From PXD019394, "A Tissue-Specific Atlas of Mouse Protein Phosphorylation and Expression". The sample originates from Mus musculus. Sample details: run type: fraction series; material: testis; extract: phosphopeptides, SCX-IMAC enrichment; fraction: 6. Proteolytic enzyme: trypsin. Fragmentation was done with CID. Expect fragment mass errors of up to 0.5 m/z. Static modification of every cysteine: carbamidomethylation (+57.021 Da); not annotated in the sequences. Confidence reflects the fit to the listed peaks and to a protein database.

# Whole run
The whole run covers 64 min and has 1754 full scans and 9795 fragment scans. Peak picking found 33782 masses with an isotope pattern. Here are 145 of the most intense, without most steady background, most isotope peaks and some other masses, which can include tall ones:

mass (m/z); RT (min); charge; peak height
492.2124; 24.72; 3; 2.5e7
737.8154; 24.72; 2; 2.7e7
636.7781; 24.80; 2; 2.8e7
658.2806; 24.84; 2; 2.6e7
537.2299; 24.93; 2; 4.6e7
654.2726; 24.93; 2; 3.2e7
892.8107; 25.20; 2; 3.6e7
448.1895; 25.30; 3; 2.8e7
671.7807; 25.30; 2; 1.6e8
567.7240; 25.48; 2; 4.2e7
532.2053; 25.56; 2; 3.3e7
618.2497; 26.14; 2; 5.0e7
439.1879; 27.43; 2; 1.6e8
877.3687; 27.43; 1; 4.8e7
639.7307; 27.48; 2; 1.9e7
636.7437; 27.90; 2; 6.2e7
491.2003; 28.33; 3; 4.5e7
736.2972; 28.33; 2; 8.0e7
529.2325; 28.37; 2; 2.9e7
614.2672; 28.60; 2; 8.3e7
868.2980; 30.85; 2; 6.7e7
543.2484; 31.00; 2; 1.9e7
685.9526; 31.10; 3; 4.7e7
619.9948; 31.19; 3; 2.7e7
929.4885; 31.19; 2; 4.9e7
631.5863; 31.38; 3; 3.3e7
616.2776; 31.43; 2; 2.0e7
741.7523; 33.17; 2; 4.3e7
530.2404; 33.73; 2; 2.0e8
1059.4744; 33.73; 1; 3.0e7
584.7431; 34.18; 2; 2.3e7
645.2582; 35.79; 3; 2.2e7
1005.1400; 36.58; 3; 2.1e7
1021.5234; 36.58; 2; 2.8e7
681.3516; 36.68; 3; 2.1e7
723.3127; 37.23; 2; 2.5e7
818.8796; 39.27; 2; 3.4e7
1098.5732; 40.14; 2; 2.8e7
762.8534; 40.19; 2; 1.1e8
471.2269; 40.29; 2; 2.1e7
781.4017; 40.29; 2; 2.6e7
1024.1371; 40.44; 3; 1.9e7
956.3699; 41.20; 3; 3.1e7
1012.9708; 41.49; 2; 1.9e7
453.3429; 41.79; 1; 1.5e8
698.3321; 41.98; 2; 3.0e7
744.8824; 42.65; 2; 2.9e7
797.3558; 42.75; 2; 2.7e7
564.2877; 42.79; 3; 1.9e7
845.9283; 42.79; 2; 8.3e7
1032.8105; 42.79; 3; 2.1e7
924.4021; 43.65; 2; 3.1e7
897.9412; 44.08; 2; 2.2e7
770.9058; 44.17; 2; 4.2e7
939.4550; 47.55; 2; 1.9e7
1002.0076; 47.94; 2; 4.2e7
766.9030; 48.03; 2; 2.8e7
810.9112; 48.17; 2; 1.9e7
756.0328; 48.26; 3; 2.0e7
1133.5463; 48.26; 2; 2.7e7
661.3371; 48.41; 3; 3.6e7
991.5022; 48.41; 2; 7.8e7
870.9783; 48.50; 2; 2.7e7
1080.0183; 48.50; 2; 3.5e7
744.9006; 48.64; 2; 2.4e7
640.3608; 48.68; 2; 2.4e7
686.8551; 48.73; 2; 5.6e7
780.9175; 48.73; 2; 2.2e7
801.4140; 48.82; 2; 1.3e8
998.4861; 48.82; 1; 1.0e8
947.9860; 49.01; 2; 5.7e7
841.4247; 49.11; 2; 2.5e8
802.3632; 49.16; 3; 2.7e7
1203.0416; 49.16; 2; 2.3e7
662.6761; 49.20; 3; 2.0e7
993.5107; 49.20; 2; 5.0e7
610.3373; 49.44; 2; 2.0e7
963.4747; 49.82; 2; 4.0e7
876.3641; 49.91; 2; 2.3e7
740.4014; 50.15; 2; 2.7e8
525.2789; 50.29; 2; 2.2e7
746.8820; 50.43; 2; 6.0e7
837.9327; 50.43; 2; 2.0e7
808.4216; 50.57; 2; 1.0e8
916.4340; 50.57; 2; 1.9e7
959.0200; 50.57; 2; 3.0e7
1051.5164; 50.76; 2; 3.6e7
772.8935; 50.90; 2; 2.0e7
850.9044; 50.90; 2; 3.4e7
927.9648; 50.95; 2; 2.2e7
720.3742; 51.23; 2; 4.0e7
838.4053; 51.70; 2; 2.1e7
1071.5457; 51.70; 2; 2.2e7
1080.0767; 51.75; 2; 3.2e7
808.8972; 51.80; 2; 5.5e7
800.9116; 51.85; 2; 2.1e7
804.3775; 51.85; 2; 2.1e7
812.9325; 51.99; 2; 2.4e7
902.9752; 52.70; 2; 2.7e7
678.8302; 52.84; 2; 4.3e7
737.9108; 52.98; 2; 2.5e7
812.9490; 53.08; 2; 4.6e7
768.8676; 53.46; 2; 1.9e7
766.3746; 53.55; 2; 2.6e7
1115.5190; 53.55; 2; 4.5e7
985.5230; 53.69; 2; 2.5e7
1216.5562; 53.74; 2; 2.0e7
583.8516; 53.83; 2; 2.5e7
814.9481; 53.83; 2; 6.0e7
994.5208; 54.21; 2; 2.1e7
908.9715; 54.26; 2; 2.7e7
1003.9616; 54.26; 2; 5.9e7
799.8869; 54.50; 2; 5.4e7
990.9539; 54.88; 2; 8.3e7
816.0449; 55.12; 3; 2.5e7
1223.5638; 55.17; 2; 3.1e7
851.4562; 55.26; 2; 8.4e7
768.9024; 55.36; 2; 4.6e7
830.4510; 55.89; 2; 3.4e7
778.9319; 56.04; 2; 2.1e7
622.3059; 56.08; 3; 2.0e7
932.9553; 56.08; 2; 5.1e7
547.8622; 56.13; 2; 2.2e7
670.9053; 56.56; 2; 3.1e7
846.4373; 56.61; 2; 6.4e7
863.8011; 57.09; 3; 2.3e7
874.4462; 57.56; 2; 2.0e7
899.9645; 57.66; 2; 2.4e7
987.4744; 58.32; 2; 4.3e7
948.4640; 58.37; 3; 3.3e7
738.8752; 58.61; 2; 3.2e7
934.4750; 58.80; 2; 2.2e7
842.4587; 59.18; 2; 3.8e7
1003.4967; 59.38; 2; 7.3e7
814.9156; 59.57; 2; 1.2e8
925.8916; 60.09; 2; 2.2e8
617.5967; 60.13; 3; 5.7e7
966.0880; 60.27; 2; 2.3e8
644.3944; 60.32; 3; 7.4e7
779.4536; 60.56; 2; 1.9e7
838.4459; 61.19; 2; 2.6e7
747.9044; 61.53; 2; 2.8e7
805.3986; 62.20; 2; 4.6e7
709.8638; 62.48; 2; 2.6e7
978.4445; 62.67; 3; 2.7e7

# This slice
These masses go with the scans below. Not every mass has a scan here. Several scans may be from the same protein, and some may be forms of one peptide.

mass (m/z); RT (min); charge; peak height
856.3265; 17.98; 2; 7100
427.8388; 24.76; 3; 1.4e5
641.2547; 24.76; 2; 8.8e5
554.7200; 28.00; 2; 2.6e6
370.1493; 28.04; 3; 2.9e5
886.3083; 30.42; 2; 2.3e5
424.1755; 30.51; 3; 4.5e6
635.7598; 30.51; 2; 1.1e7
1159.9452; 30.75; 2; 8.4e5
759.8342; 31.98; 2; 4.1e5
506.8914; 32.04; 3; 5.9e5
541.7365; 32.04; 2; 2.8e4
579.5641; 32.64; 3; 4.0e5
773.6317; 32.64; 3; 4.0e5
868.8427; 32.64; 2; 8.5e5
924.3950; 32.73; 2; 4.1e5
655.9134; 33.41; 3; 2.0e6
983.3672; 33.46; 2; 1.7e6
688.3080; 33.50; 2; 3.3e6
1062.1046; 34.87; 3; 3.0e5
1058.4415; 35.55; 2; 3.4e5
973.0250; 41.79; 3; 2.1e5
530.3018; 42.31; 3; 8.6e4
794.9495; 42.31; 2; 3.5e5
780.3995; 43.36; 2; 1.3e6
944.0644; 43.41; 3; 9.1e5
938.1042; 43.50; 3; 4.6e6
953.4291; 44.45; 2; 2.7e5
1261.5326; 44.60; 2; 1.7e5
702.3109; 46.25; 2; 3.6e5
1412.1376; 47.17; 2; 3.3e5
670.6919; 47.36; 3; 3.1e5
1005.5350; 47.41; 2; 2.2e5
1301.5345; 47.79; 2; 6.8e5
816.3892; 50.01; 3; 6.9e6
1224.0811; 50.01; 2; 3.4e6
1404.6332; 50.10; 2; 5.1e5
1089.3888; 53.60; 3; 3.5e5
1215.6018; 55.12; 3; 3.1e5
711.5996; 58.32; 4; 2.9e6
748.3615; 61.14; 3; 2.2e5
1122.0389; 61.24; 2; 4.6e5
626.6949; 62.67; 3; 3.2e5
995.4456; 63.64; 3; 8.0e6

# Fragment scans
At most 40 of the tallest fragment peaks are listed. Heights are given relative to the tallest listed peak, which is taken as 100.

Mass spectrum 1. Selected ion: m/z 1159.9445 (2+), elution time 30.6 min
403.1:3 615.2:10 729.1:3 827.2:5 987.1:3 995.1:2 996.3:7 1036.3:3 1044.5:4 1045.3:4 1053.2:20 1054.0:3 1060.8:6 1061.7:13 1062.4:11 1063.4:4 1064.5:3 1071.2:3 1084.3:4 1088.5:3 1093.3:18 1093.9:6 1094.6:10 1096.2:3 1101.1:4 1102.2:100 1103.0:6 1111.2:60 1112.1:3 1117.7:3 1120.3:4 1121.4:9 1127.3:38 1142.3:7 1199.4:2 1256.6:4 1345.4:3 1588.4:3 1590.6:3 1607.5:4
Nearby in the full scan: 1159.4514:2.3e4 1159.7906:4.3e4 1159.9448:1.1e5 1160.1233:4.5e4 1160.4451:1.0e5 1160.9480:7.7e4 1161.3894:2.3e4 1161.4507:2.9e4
Labelled peaks: y3 (403.1) | y5 (615.2) | y9 (1063.4) | y10 (1120.3) | y14 (1607.5) | b7 (827.2) | b10 (1199.4) | y12-18 (1345.4) | y14-17 (1590.6) | b7-98 (729.1) | precursor-98(2+) (1111.2) | y9+i (1064.5)
Candidate sequences: {"TEARS(ph)SDEENGPPSS(ph)PDLDR": 0.30, "TEARSS(ph)DEENGPPSS(ph)PDLDR": 0.30, "T(ph)EARSSDEENGPPSS(ph)PDLDR": 0.15, "TEARS(ph)SDEENGPPS(ph)SPDLDR": 0.05, "another sequence or form": 0.20}
The peaks do not settle the modification site.

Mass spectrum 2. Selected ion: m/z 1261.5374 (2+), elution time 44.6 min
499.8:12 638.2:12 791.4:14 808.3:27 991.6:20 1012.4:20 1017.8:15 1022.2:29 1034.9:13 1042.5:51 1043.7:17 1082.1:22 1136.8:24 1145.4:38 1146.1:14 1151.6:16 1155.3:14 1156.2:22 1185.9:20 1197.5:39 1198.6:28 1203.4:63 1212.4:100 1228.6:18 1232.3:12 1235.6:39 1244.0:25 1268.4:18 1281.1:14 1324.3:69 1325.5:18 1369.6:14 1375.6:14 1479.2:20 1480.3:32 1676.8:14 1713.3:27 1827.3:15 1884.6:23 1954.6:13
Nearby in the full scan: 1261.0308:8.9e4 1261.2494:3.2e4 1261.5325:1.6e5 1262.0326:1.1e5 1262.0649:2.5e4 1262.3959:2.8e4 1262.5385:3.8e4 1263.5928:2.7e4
Labelled peaks: y8 (1042.5) | y9 (1156.2) | y11 (1324.3) | y15 (1713.3) | y18 (1954.6) | b6 (638.2) | b8 (808.3) | b12 (1197.5) | b13 (1268.4) | b20(2+) (1017.8) | y10-98 (1155.3) | b8-17 (791.4) | b22-98(2+) (1145.4) | precursor-98(2+) (1212.4) | b12+i (1198.6) | y11+i (1325.5)
Candidate sequences: {"HTLNTAGISSSQAPNPVDDES(ph)WD via the M+1 peak": 0.85, "another sequence or form": 0.15}

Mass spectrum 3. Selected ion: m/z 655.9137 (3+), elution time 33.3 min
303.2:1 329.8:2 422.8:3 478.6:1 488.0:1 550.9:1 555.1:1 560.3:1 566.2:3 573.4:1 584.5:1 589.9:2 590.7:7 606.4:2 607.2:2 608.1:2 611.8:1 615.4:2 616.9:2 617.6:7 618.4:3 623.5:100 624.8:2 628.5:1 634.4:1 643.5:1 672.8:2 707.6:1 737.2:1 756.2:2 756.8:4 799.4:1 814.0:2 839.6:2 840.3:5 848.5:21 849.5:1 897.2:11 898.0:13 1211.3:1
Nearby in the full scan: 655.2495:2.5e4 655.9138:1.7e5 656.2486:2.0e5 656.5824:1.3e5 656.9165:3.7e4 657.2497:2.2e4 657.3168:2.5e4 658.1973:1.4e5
Labelled peaks: y6(2+) (422.8) | y10(2+) (672.8) | y11(2+) (756.8) | y12(2+) (814.0) | y13(2+) (897.2) | y13-98(2+) (848.5) | y13-98(3+) (566.2) | precursor-98(3+) (623.5)
Candidate sequences: {"TAS(ph)DS(ph)DEQQWPEEKR": 0.98}

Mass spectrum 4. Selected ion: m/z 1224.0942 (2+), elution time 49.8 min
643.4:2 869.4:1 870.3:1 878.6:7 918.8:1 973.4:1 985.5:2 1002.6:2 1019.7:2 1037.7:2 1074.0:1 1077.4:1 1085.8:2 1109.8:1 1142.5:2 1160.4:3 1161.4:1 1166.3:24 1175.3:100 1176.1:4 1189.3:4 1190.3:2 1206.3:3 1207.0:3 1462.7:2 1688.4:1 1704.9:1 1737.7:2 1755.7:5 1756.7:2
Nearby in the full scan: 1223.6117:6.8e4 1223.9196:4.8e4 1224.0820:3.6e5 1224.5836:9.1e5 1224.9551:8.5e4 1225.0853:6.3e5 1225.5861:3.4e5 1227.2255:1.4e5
Labelled peaks: y6 (643.4) | y10 (985.5) | y17 (1755.7) | y17(2+) (878.6) | y19(2+) (1002.6) | b12 (1462.7) | b10-98 (1160.4) | precursor-98(2+) (1175.3) | b10-98+i (1161.4) | y17+i (1756.7)
Candidate sequences: {"YLS(ph)FTPPEKDGFPSGTPALNTK": 0.65, "YLSFT(ph)PPEKDGFPSGTPALNTK": 0.20}
The peaks do not settle the modification site.

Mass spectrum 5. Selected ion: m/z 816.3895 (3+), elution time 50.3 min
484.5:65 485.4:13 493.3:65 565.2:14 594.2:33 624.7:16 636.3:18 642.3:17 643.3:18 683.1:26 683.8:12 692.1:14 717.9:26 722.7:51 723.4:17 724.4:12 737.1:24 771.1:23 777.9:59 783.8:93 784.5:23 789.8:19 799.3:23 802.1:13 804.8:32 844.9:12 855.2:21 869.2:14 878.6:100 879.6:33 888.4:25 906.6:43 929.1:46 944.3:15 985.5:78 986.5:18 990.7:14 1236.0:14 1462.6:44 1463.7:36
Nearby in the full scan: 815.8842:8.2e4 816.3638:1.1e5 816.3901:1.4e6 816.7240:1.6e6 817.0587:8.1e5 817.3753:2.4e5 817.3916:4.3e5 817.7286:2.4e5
Labelled peaks: y6 (643.3) | y9 (888.4) | y10 (985.5) | y17(2+) (878.6) | y18(2+) (929.1) | b12 (1462.6) | b5-98 (594.2) | b12-98(2+) (683.1) | y10(2+) or b4-98 (493.3) | precursor-98(3+) (783.8) | y10+i (986.5) | b12+i (1463.7)
Candidate sequences: {"YLS(ph)FTPPEKDGFPSGTPALNTK": 0.75, "YLSFT(ph)PPEKDGFPSGTPALNTK": 0.10, "another sequence or form": 0.15}
The peaks do not settle the modification site.

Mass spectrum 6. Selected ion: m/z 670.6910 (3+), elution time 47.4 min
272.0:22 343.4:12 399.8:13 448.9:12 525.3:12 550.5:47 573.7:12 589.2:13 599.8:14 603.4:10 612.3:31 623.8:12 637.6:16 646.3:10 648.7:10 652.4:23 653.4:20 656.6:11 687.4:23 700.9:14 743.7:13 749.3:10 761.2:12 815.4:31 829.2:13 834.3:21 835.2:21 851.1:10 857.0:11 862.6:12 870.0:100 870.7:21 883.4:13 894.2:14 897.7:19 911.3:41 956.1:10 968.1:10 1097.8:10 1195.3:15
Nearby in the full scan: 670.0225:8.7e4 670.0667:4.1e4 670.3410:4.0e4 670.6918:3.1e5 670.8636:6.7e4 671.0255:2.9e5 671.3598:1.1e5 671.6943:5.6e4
Labelled peaks: y2 (272.0) | y3 (343.4) | y6 (687.4) | y7 (815.4) | y10(2+) (550.5) | y11(2+) (599.8) | y14(2+) (743.7) | b5 (525.3) | b6 (612.3) | b9 (911.3) | b16(2+) (834.3) | b17(2+) (870.0)
Candidate sequences: {"AQVLLSEAVGQVQSQEAPR": 0.99}

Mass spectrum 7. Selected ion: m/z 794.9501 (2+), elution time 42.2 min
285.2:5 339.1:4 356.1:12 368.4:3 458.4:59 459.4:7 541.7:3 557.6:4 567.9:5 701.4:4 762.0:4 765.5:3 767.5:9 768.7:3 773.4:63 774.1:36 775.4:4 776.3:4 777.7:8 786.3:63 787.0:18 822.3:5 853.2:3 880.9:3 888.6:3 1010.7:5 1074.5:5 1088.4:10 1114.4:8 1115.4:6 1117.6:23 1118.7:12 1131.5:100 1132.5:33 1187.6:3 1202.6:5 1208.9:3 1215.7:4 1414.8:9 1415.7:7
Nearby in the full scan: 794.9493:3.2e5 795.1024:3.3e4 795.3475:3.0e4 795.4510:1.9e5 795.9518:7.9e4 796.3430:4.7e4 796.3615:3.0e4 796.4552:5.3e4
Labelled peaks: y4 (458.4) | y7 (767.5) | y10(2+) (567.9) | b3 (285.2) | b4 (356.1) | b8 (822.3) | b11 (1131.5) | b12 (1202.6) | b14 (1414.8) | y10-17 (1117.6) | y11-18 (1215.7) | precursor-18(2+) (786.3) | y4+i (459.4) | y7+i (768.7) | y10-17+i (1118.7) | b11+i (1132.5) | b14+i (1415.7)
Candidate sequences: {"(carb)-AAVAVPNRPPDAVLR": 0.85, "another sequence or form": 0.15}

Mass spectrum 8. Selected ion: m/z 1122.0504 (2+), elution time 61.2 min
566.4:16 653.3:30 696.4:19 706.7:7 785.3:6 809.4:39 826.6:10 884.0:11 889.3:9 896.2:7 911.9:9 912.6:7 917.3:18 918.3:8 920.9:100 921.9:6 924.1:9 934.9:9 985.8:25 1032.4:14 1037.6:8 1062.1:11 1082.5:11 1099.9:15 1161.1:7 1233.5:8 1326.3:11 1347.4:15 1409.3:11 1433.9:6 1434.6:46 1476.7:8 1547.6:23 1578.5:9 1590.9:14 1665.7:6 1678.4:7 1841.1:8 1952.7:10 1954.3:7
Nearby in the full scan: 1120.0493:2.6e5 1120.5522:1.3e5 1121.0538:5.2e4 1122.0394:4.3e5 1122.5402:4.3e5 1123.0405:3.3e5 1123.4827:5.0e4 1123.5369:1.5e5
Labelled peaks: y4 (566.4) | y5 (653.3) | y7 (917.3) | y8 (1032.4) | y11 (1347.4) | y12 (1434.6) | y13 (1547.6) | y16 (1841.1) | y16(2+) (920.9) | y17(2+) (985.8) | b6 (696.4) | b7 (809.4) | b8 (896.2) | b10 (1082.5) | b14 (1590.9) | y16-18(2+) (911.9) | y17-17 (1952.7) | y7+i (918.3)
Candidate sequences: {"LCEPPVLSSVEDTYSPFFR": 0.99}

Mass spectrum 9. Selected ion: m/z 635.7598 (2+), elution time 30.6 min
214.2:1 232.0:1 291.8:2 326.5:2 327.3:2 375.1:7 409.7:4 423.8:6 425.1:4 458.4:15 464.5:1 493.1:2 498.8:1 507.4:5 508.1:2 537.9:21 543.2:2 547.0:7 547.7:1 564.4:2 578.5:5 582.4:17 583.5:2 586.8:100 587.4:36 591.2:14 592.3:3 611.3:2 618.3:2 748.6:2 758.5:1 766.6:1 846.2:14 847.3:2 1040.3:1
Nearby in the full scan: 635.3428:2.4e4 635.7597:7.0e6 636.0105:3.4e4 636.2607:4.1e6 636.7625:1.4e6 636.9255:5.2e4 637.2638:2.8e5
Labelled peaks: y5 (582.4) | y7 (846.2) | y7(2+) (423.8) | y8(2+) (507.4) | b3 (425.1) | y7-98 (748.6) | y8-98(2+) (458.4) | b3-98 (327.3) | b5-98 (591.2) | precursor-98(2+) (586.8) | y5+i (583.5) | b5-98+i (592.3) | y7+i (847.3)
Candidate sequences: {"WAS(ph)PS(ph)PPRGR": 0.99}

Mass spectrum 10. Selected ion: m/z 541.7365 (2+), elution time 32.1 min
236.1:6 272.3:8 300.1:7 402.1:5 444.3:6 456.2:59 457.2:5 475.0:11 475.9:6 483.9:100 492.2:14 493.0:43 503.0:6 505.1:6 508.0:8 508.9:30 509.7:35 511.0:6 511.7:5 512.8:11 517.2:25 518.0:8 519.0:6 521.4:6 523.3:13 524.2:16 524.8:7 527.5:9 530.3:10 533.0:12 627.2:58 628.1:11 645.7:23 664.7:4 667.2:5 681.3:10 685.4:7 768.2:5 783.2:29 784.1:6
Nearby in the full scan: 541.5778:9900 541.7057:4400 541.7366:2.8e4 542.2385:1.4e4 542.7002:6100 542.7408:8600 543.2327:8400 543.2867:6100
Labelled peaks: y3 (402.1) | y4 (530.3) | y5 (627.2) | y6 (783.2) | b2 (300.1) | b3 (456.2) | b5 (681.3) | y6-98 (685.4) | a2 (272.3) | precursor-98(2+) (493.0) | precursor-18(2+) (533.0) | b3+i (457.2) | y5+i (628.1) | y6+i (784.1)
Candidate sequences: {"WIRPQSS(ph)E": 0.75, "WIRPQS(ph)SE": 0.20}
The peaks do not settle the modification site.

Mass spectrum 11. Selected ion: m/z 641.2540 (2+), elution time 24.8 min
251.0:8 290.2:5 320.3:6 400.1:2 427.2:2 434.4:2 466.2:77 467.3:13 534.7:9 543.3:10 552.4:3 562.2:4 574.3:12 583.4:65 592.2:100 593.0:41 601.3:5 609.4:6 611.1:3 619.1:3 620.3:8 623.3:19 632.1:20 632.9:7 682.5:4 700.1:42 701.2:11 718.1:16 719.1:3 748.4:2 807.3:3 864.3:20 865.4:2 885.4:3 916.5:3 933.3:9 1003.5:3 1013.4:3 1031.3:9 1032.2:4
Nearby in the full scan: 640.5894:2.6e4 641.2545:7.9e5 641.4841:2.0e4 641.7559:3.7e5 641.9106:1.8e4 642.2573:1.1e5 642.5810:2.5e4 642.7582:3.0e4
Labelled peaks: y4 (466.2) | y7 (807.3) | y8 (864.3) | y9 (1031.3) | b2 (251.0) | b5 (562.2) | y9-98 (933.3) | y9-18 (1013.4) | b3-98 (320.3) | b3-18 (400.1) | b7-98 (718.1) | precursor-98(2+) (592.2) | precursor-18(2+) (632.1) | y4+i (467.3) | b7-98+i (719.1) | y8+i (865.4) | y9+i (1032.2)
Candidate sequences: {"HLS(ph)GSSS(ph)PPPR": 0.90}

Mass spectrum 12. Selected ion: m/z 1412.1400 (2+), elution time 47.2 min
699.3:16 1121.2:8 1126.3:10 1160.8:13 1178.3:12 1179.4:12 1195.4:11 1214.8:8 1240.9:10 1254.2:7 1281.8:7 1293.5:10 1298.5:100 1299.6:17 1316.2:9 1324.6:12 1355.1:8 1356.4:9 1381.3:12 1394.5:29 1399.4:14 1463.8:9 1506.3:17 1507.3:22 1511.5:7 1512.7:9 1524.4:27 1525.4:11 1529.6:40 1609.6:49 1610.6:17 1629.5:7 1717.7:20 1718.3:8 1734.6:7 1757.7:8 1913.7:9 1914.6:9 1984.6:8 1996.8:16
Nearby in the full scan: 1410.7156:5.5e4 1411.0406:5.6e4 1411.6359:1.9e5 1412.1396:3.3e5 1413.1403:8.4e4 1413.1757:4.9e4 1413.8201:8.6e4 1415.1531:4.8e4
Labelled peaks: y6 (699.3) | y11 (1298.5) | y12 (1399.4) | y13 (1512.7) | y14 (1609.6) | y17 (1984.6) | b14 (1524.4) | b16 (1734.6) | b11-18 (1195.4) | b14-18 (1506.3) | b14-17 (1507.3) | y11+i (1299.6) | b14+i (1525.4) | y14+i (1610.6)
Candidate sequences: {"ASGDYDNDCTNPITPLCTQPDQVIK via the M+1 peak": 0.90}

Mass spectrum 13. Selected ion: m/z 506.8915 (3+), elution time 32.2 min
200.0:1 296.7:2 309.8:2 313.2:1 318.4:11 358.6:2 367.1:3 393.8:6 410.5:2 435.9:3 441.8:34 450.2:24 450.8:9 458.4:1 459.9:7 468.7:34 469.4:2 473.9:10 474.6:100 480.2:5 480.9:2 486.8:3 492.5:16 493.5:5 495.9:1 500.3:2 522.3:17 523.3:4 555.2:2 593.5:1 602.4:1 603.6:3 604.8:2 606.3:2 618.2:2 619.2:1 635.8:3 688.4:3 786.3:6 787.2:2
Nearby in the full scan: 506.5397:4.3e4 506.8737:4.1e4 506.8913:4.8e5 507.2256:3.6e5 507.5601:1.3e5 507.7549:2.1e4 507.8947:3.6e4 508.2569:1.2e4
Labelled peaks: y7 (786.3) | y8(2+) (441.8) | b5 (522.3) | b7(2+) (367.1) | y13-98(3+) (450.8) | b7-98(2+) or b6(2+) (318.4) | precursor-98(3+) (474.6) | b5+i (523.3) | y7+i (787.2)
Candidate sequences: {"AAS(ph)DPNPAEPARDK": 0.90}

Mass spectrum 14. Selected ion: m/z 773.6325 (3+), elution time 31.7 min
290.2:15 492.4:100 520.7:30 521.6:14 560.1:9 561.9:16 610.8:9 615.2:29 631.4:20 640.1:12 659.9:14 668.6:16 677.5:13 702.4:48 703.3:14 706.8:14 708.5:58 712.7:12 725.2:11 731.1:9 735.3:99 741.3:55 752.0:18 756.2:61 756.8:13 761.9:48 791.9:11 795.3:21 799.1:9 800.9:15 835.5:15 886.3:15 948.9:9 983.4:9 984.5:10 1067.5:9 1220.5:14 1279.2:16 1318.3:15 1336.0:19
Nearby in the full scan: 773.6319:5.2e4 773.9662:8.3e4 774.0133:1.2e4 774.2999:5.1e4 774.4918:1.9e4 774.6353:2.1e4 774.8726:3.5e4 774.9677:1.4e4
Labelled peaks: y2 (290.2) | y5 (615.2) | y6 (702.4) | y8 (886.3) | y9 (983.4) | y9(2+) (492.4) | y10(2+) (520.7) | y13(2+) (706.8) | b10 (1279.2) | b10(2+) (640.1) | b10-18(2+) (631.4) | b11-18 (1318.3) | b11-18(2+) (659.9) | b13-18(2+) (756.8) | b11(2+) or b12-98(2+) (668.6) | b12-18(2+) or b12-17(2+) (708.5) | precursor-98(3+) (741.3) | y6+i (703.3)
Candidate sequences: {"T(ph)EARS(ph)SDEENGPPSSPDLDR": 0.30, "TEARS(ph)S(ph)DEENGPPSSPDLDR": 0.30, "T(ph)EARSS(ph)DEENGPPSSPDLDR": 0.25}
The peaks do not settle the modification site.

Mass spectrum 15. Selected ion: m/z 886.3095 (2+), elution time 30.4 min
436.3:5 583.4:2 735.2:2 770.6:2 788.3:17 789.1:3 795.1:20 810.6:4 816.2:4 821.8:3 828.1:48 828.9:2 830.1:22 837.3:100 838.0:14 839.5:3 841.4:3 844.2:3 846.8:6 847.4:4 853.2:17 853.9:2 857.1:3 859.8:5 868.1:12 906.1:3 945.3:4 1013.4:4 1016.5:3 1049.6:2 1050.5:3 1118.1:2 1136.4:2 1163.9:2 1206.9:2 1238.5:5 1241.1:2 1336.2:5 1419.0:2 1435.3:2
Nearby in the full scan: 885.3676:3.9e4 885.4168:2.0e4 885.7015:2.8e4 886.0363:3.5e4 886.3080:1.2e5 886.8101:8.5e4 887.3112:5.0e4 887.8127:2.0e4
Labelled peaks: y4 (436.3) | y5 (583.4) | y9 (1013.4) | b9 (1118.1) | b11 (1336.2) | y13-98 (1435.3) | b11-98 (1238.5) | precursor-98(2+) (837.3)
Candidate sequences: {"THS(ph)DAS(ph)DDEAFTTSK": 0.45, "T(ph)HSDAS(ph)DDEAFTTSK": 0.30, "T(ph)HS(ph)DASDDEAFTTSK": 0.15}
The peaks do not settle the modification site.

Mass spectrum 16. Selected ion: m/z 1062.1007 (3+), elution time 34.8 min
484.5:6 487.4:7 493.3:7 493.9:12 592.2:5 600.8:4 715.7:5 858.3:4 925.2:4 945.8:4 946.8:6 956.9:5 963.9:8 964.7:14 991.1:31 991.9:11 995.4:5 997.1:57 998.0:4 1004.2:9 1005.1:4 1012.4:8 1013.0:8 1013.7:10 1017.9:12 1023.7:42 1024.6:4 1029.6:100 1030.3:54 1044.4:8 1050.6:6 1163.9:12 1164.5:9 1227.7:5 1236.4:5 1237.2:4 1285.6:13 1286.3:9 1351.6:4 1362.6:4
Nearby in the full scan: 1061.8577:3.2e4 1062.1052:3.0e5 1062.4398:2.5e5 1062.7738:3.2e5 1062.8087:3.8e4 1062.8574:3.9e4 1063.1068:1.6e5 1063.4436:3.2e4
Labelled peaks: none made
Candidate sequences: no reliable match

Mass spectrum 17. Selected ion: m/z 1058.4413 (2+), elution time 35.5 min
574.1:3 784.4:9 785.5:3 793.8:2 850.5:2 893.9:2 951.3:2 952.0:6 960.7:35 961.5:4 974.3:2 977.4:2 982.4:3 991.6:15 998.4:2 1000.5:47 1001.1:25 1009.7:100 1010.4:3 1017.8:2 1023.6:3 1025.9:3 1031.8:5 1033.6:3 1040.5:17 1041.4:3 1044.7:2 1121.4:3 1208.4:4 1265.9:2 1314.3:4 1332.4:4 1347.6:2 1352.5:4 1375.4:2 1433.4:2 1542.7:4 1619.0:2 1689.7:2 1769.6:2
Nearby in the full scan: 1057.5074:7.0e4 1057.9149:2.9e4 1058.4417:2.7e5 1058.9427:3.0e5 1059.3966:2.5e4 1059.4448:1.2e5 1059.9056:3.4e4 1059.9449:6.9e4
Labelled peaks: y6 (574.1) | y8 (784.4) | y11 (1121.4) | y12 (1208.4) | y14 (1352.5) | b12 (1332.4) | b14 (1542.7) | b9-18 (977.4) | b12-18 (1314.3) | b17-98 (1689.7) | b17-18 (1769.6) | precursor-98(2+) (1009.7) | y8+i (785.5)
Candidate sequences: {"S(ph)RSS(ph)SVGSSSSYPISSAGPR": 0.10, "SRS(ph)S(ph)SVGSSSSYPISSAGPR": 0.10, "S(ph)RS(ph)SSVGSSSSYPISSAGPR": 0.10, "S(ph)RSSS(ph)VGSSSSYPISSAGPR": 0.10, "another sequence or form": 0.60}
The peaks do not settle the modification site.

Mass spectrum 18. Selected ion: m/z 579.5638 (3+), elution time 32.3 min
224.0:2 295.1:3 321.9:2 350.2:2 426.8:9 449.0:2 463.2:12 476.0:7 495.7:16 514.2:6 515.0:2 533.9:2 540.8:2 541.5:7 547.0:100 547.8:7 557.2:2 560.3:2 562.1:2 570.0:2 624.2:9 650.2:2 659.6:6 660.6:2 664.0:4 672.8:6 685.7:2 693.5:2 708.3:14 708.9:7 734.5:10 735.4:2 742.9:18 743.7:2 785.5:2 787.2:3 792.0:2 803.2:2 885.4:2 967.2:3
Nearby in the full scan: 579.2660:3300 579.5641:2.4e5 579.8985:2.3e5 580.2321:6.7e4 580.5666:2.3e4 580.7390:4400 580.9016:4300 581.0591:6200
Labelled peaks: y7(2+) (426.8) | y9(2+) (533.9) | y11(2+) (672.8) | y12(2+) (708.3) | b8 (885.4) | y11-98(2+) (624.2) | y11-18(2+) (664.0) | y12-98(2+) (659.6) | y13-98(2+) (742.9) | y13-98(3+) (495.7) | b3-98 (224.0) | b4-98 (295.1) | b9-18(2+) (514.2) | precursor-98(3+) (547.0)
Candidate sequences: {"GPS(ph)AT(ph)PVDCSLCGKK": 0.99}

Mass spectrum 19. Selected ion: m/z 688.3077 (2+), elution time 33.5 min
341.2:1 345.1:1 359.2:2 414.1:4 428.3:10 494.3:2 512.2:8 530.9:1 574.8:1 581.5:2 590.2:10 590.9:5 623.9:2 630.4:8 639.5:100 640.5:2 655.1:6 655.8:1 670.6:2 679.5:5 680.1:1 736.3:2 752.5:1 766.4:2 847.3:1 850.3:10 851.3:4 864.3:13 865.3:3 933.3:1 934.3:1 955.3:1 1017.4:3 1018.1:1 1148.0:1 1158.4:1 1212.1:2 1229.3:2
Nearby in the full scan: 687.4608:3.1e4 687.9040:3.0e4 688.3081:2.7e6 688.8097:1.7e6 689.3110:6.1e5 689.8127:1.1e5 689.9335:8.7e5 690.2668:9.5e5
Labelled peaks: y4 (512.2) | y7 (850.3) | y8 (1017.4) | b7 (864.3) | y4-98 (414.1) | y4-18 (494.3) | y6-98 (655.1) | b4-98 (428.3) | b7-98 (766.4) | b8-98 (933.3) | precursor-98(2+) (639.5) | precursor-18(2+) (679.5) | y7+i (851.3) | b7+i (865.3)
Candidate sequences: {"KVMS(ph)PLQS(ph)PTK": 0.98}

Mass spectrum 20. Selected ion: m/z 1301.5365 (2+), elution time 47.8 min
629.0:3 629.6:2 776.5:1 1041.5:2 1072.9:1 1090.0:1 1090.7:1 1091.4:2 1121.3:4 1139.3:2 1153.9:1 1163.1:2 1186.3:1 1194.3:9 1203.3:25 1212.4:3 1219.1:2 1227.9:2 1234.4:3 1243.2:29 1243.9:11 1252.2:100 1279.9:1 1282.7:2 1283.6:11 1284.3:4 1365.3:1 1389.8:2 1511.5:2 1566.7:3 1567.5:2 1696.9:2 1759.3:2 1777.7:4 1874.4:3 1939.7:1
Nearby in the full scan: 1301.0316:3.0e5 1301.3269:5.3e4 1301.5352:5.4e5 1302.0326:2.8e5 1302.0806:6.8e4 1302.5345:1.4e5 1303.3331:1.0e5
Labelled peaks: y15 (1777.7) | y16 (1874.4) | b20(2+) (1227.9) | y14-98 (1566.7) | b9-98 (1121.3) | b10-98 (1284.3) | precursor-98(2+) (1252.2) | y14-98+i (1567.5)
Candidate sequences: {"RQQFS(ph)PLS(ph)DYEGQEEELNGSK via the M+1 peak": 0.60, "RQQFS(ph)PLSDY(ph)EGQEEELNGSK via the M+1 peak": 0.25, "another sequence or form": 0.15}
The peaks do not settle the modification site.

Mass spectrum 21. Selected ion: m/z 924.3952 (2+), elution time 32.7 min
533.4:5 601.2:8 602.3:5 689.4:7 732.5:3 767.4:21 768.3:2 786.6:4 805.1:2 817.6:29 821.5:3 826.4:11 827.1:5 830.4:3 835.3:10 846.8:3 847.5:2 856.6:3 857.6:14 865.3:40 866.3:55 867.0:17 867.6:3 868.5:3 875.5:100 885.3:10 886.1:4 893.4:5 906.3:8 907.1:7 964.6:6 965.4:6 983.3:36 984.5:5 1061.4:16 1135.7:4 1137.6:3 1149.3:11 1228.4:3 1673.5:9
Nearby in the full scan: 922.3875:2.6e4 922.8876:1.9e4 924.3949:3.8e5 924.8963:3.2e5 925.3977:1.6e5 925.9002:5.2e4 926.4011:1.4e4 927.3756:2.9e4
Labelled peaks: y5 (601.2) | y7 (865.3) | y9 (1061.4) | y10 (1228.4) | y14(2+) (830.4) | b9 (983.3) | b15 (1673.5) | y7-98 (767.4) | y8-98 (866.3) | b7-98 (689.4) | b9-98 (885.3) | b9-18 (965.4) | b11-98 (1149.3) | precursor-98(2+) (875.5) | b9-98+i (886.1) | b9+i (984.5)
Candidate sequences: {"TSSKESS(ph)PVPS(ph)PTLDR": 0.80, "TSSKES(ph)SPVPS(ph)PTLDR": 0.10}
The peaks do not settle the modification site.

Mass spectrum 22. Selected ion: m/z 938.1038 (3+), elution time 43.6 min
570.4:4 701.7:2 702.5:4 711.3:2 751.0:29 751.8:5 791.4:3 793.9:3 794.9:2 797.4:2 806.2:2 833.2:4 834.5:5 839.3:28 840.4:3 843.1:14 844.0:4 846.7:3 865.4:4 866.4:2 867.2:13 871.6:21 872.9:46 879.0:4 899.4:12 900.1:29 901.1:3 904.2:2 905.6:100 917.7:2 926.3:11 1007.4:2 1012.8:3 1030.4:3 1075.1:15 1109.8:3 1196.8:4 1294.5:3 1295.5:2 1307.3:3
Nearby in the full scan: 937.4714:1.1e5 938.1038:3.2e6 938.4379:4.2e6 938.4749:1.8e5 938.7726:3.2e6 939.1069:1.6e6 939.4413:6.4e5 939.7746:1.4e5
Labelled peaks: y10(2+) (570.4) | y13(2+) (751.0) | y15(2+) (843.1) | y16(2+) (926.3) | y19(2+) (1075.1) | y15-98(2+) (793.9) | b10-98 (1030.4) | b12-18 (1294.5) | precursor-98(3+) (905.6) | b12-18+i (1295.5)
Candidate sequences: {"LS(ph)PAKSPSLS(ph)PSPPS(ph)PIEKTPLGER": 0.30, "LSPAKS(ph)PSLS(ph)PSPPS(ph)PIEKTPLGER": 0.20, "LS(ph)PAKSPSLS(ph)PSPPSPIEKT(ph)PLGER": 0.10, "LSPAKS(ph)PSLS(ph)PSPPSPIEKT(ph)PLGER": 0.05, "another sequence or form": 0.35}
The peaks do not settle the modification site.

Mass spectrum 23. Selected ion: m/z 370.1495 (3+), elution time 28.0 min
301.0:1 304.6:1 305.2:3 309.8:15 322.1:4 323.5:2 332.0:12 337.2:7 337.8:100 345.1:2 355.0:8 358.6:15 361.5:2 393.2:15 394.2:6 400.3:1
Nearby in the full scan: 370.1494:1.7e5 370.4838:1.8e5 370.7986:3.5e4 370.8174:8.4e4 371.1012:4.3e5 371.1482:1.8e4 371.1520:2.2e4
Labelled peaks: y2 (322.1) | b5(2+) (358.6) | y2-17 (305.2) | y5(2+) or b5-98(2+) (309.8) | precursor-98(3+) (337.8)
Candidate sequences: {"S(ph)RS(ph)PQAFR": 0.90}

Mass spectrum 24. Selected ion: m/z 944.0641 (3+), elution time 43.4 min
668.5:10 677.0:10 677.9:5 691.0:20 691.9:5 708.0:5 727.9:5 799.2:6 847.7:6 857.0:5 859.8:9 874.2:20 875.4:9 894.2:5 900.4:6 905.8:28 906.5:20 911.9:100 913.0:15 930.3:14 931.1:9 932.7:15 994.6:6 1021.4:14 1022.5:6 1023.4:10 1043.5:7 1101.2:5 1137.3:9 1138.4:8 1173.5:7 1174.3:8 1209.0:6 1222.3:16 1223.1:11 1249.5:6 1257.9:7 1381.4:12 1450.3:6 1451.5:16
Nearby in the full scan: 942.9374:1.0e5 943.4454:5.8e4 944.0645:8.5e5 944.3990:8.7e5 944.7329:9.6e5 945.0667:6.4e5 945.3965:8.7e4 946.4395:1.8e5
Labelled peaks: y8 (874.2) | y9 (1021.4) | y22(2+) (1222.3) | y25(3+) (900.4) | b14 (1450.3) | b16(2+) (847.7) | b17(2+) (905.8) | b14-98(2+) (677.0) | b16-98(2+) (799.2) | b18-98(2+) (930.3) | b22-98(2+) (1137.3) | precursor-98(3+) (911.9) | y8+i (875.4) | y9+i (1022.5)
Candidate sequences: {"MGQAGS(ph)TISNSHAQPFDFPDDSQNAK": 0.90}

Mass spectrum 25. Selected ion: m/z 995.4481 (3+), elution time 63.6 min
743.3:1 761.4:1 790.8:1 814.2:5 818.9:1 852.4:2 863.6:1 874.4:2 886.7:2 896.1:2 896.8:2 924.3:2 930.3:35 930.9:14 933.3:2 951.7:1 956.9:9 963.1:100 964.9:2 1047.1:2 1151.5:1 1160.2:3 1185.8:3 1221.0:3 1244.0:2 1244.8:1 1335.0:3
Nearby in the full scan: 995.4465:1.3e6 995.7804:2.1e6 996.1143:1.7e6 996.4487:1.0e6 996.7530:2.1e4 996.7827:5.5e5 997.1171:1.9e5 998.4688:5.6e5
Labelled peaks: y20(2+) (1160.2) | b20(2+) (1221.0) | b20(3+) (814.2) | b15-98(2+) (886.7) | precursor-98(3+) (963.1)
Candidate sequences: {"S(ph)LMSS(ph)PEDLTKDFEELKAEEIDVAK": 0.50, "SLMS(ph)S(ph)PEDLTKDFEELKAEEIDVAK": 0.25, "S(ph)LMS(ph)SPEDLTKDFEELKAEEIDVAK": 0.10, "another sequence or form": 0.15}
The peaks do not settle the modification site.

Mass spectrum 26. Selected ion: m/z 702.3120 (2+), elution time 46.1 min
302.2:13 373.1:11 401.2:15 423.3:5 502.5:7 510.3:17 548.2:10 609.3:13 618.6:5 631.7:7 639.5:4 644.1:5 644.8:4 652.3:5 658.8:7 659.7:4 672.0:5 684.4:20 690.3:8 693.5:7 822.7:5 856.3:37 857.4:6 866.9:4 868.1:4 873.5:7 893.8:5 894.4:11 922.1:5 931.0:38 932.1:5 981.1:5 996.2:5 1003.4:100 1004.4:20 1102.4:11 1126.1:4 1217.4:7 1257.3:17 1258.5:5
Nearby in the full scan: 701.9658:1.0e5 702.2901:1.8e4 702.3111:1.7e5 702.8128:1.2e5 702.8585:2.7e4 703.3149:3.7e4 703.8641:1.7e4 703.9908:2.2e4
Labelled peaks: y3 (423.3) | y4 (510.3) | y5 (639.5) | y7 (856.3) | y8 (1003.4) | y9 (1102.4) | y10 (1217.4) | y10(2+) (609.3) | y11(2+) (644.8) | b3 (302.2) | b4 (401.2) | b5 (548.2) | b8 (894.4) | b9 (981.1) | b11 (1257.3) | b6-18 (690.3) | a4 (373.1) | y7+i (857.4) | y8+i (1004.4) | b11+i (1258.5)
Candidate sequences: {"DADVFCGESYLK": 0.99}

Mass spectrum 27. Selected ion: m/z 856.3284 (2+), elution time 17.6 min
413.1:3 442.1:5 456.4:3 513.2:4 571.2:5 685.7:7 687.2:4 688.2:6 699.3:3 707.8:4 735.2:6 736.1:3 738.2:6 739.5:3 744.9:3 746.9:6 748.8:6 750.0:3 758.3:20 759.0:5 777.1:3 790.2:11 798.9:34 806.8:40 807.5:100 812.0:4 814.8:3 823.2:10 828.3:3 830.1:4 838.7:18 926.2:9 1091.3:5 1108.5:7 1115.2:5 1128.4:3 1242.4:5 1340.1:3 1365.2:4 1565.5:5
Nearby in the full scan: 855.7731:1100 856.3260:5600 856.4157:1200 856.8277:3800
Labelled peaks: y3 (413.1) | y5 (571.2) | y13(2+) (798.9) | b7 (926.2) | b13 (1565.5) | y7-98 (688.2) | y11-98 (1242.4) | y12-98(2+) (685.7) | y13-18(2+) (790.2) | b6-98 (699.3) | b7-98 (828.3) | precursor-98(2+) (807.5)
Candidate sequences: {"NEKS(ph)EEEQSSAS(ph)VK": 0.45, "NEKS(ph)EEEQSS(ph)ASVK": 0.25, "NEKS(ph)EEEQS(ph)SASVK": 0.15, "NEKSEEEQS(ph)SAS(ph)VK": 0.10}
The peaks do not settle the modification site.

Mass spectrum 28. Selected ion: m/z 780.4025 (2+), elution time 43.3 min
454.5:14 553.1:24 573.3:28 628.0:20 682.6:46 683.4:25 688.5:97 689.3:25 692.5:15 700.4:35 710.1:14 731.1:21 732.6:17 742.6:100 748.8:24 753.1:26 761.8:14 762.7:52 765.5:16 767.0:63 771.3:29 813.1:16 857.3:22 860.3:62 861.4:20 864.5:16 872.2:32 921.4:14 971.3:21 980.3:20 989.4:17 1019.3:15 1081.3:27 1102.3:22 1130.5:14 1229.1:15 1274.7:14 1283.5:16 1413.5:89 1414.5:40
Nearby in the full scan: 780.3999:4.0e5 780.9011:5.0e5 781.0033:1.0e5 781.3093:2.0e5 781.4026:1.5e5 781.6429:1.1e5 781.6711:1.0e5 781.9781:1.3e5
Labelled peaks: y5 (573.3) | y6 (688.5) | y8 (860.3) | y9 (989.4) | y10 (1102.3) | y12 (1274.7) | b7 (700.4) | b9 (872.2) | b14 (1413.5) | b6-18 (553.1) | b13-17 (1283.5) | y6+i (689.3) | y8+i (861.4) | b14+i (1414.5)
Candidate sequences: {"DGLTALEATDNQAIK": 0.99}

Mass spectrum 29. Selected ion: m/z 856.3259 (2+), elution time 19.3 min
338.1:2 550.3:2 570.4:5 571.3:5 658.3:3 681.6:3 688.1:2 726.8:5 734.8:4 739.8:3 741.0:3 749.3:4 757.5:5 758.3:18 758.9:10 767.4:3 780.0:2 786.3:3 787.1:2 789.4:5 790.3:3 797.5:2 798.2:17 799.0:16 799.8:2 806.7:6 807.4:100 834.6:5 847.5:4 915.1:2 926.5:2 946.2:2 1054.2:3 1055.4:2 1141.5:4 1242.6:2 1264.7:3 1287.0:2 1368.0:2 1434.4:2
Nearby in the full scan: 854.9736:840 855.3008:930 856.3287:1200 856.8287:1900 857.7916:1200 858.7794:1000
Labelled peaks: y6 (658.3) | y7 (786.3) | b6 (797.5) | b7 (926.5) | b9 (1141.5) | y11-98 (1242.6) | b5-98 (570.4) | precursor-98(2+) (807.4) | precursor-18(2+) (847.5)
Candidate sequences: {"NEKS(ph)EEEQSSAS(ph)VK": 0.55, "NEKS(ph)EEEQSS(ph)ASVK": 0.35, "NEKS(ph)EEEQS(ph)SASVK": 0.10}
The peaks do not settle the modification site.

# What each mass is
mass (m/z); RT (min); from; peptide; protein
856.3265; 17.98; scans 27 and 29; NEKS(ph)EEEQSSAS(ph)VK (site uncertain); Hnrnpc
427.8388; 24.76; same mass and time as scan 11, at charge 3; HLS(ph)GSSS(ph)PPPR; Plekha7
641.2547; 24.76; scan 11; HLS(ph)GSSS(ph)PPPR; Plekha7
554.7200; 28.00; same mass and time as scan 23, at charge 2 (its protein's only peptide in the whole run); S(ph)RS(ph)PQAFR; Rbbp6 (rests on one peptide)
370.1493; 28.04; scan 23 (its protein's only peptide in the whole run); S(ph)RS(ph)PQAFR; Rbbp6 (rests on one peptide)
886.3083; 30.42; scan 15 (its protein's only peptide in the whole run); THS(ph)DAS(ph)DDEAFTTSK (site uncertain); Arhgap5 (rests on one peptide)
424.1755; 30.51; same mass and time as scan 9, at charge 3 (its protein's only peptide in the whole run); WAS(ph)PS(ph)PPRGR; Znf318 (rests on one peptide)
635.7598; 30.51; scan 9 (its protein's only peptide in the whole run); WAS(ph)PS(ph)PPRGR; Znf318 (rests on one peptide)
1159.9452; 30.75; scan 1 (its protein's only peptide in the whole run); TEARS(ph)SDEENGPPSS(ph)PDLDR (only a guess); Akt1s1, if the peptide is right (rests on one peptide)
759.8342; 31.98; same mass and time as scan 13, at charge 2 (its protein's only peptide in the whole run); AAS(ph)DPNPAEPARDK; Mettl22 (rests on one peptide)
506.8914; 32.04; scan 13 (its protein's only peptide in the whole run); AAS(ph)DPNPAEPARDK; Mettl22 (rests on one peptide)
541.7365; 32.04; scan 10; WIRPQSS(ph)E (site uncertain); Zc3h14
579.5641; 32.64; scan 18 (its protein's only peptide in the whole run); GPS(ph)AT(ph)PVDCSLCGKK; Spdya (rests on one peptide)
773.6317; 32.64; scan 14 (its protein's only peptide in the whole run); T(ph)EARS(ph)SDEENGPPSSPDLDR (site uncertain); Akt1s1 (rests on one peptide)
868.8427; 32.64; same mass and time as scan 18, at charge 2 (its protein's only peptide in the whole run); GPS(ph)AT(ph)PVDCSLCGKK; Spdya (rests on one peptide)
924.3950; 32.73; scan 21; TSSKESS(ph)PVPS(ph)PTLDR (site uncertain); Sptbn1
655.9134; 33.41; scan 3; TAS(ph)DS(ph)DEQQWPEEKR; Pds5b
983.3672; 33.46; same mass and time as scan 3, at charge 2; TAS(ph)DS(ph)DEQQWPEEKR; Pds5b
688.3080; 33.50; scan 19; KVMS(ph)PLQS(ph)PTK; Plekha7
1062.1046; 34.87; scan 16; unlabelled; -
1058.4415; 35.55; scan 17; S(ph)RSS(ph)SVGSSSSYPISSAGPR (only a guess); Plec, if the peptide is right
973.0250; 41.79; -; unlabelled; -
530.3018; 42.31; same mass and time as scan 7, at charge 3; (carb)-AAVAVPNRPPDAVLR; Hsd17b4
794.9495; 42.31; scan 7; (carb)-AAVAVPNRPPDAVLR; Hsd17b4
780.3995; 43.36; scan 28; DGLTALEATDNQAIK; Mtpn
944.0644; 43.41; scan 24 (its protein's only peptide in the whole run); MGQAGS(ph)TISNSHAQPFDFPDDSQNAK; Gja1 (rests on one peptide)
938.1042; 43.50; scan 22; LS(ph)PAKSPSLS(ph)PSPPS(ph)PIEKTPLGER (only a guess); Map1b, if the peptide is right
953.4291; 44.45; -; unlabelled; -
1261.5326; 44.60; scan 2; HTLNTAGISSSQAPNPVDDES(ph)WD via the M+1 peak; Ddx4
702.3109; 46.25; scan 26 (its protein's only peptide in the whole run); DADVFCGESYLK; Dnaaf4 (rests on one peptide)
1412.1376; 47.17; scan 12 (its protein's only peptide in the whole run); ASGDYDNDCTNPITPLCTQPDQVIK via the M+1 peak; Wdr48 (rests on one peptide)
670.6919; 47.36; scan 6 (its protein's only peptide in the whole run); AQVLLSEAVGQVQSQEAPR; Espl1 (rests on one peptide)
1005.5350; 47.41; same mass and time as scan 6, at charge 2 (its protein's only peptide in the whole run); AQVLLSEAVGQVQSQEAPR; Espl1 (rests on one peptide)
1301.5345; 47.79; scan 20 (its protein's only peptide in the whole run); RQQFS(ph)PLS(ph)DYEGQEEELNGSK via the M+1 peak (site uncertain); Tasor (rests on one peptide)
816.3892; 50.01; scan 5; YLS(ph)FTPPEKDGFPSGTPALNTK (site uncertain); Pak2
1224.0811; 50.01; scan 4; YLS(ph)FTPPEKDGFPSGTPALNTK (site uncertain); Pak2
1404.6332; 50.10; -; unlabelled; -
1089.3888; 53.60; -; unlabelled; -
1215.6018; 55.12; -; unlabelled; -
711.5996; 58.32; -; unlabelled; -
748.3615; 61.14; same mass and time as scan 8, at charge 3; LCEPPVLSSVEDTYSPFFR; Zc3h14
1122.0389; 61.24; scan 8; LCEPPVLSSVEDTYSPFFR; Zc3h14
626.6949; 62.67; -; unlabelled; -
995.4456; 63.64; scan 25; S(ph)LMSS(ph)PEDLTKDFEELKAEEIDVAK (site uncertain); Map1b

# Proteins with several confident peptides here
- Scans 8 and 10: 2 peptides of Zinc finger CCCH domain-containing protein 14 (Zc3h14, Q8BJ05). These scans cover residues 260-278 and 728-735 of its 735 residues.
- Scans 11 and 19: 2 peptides of Pleckstrin homology domain-containing family A member 7 (Plekha7, Q3UIL6). These scans cover residues 476-486 and 897-907 of its 1118 residues.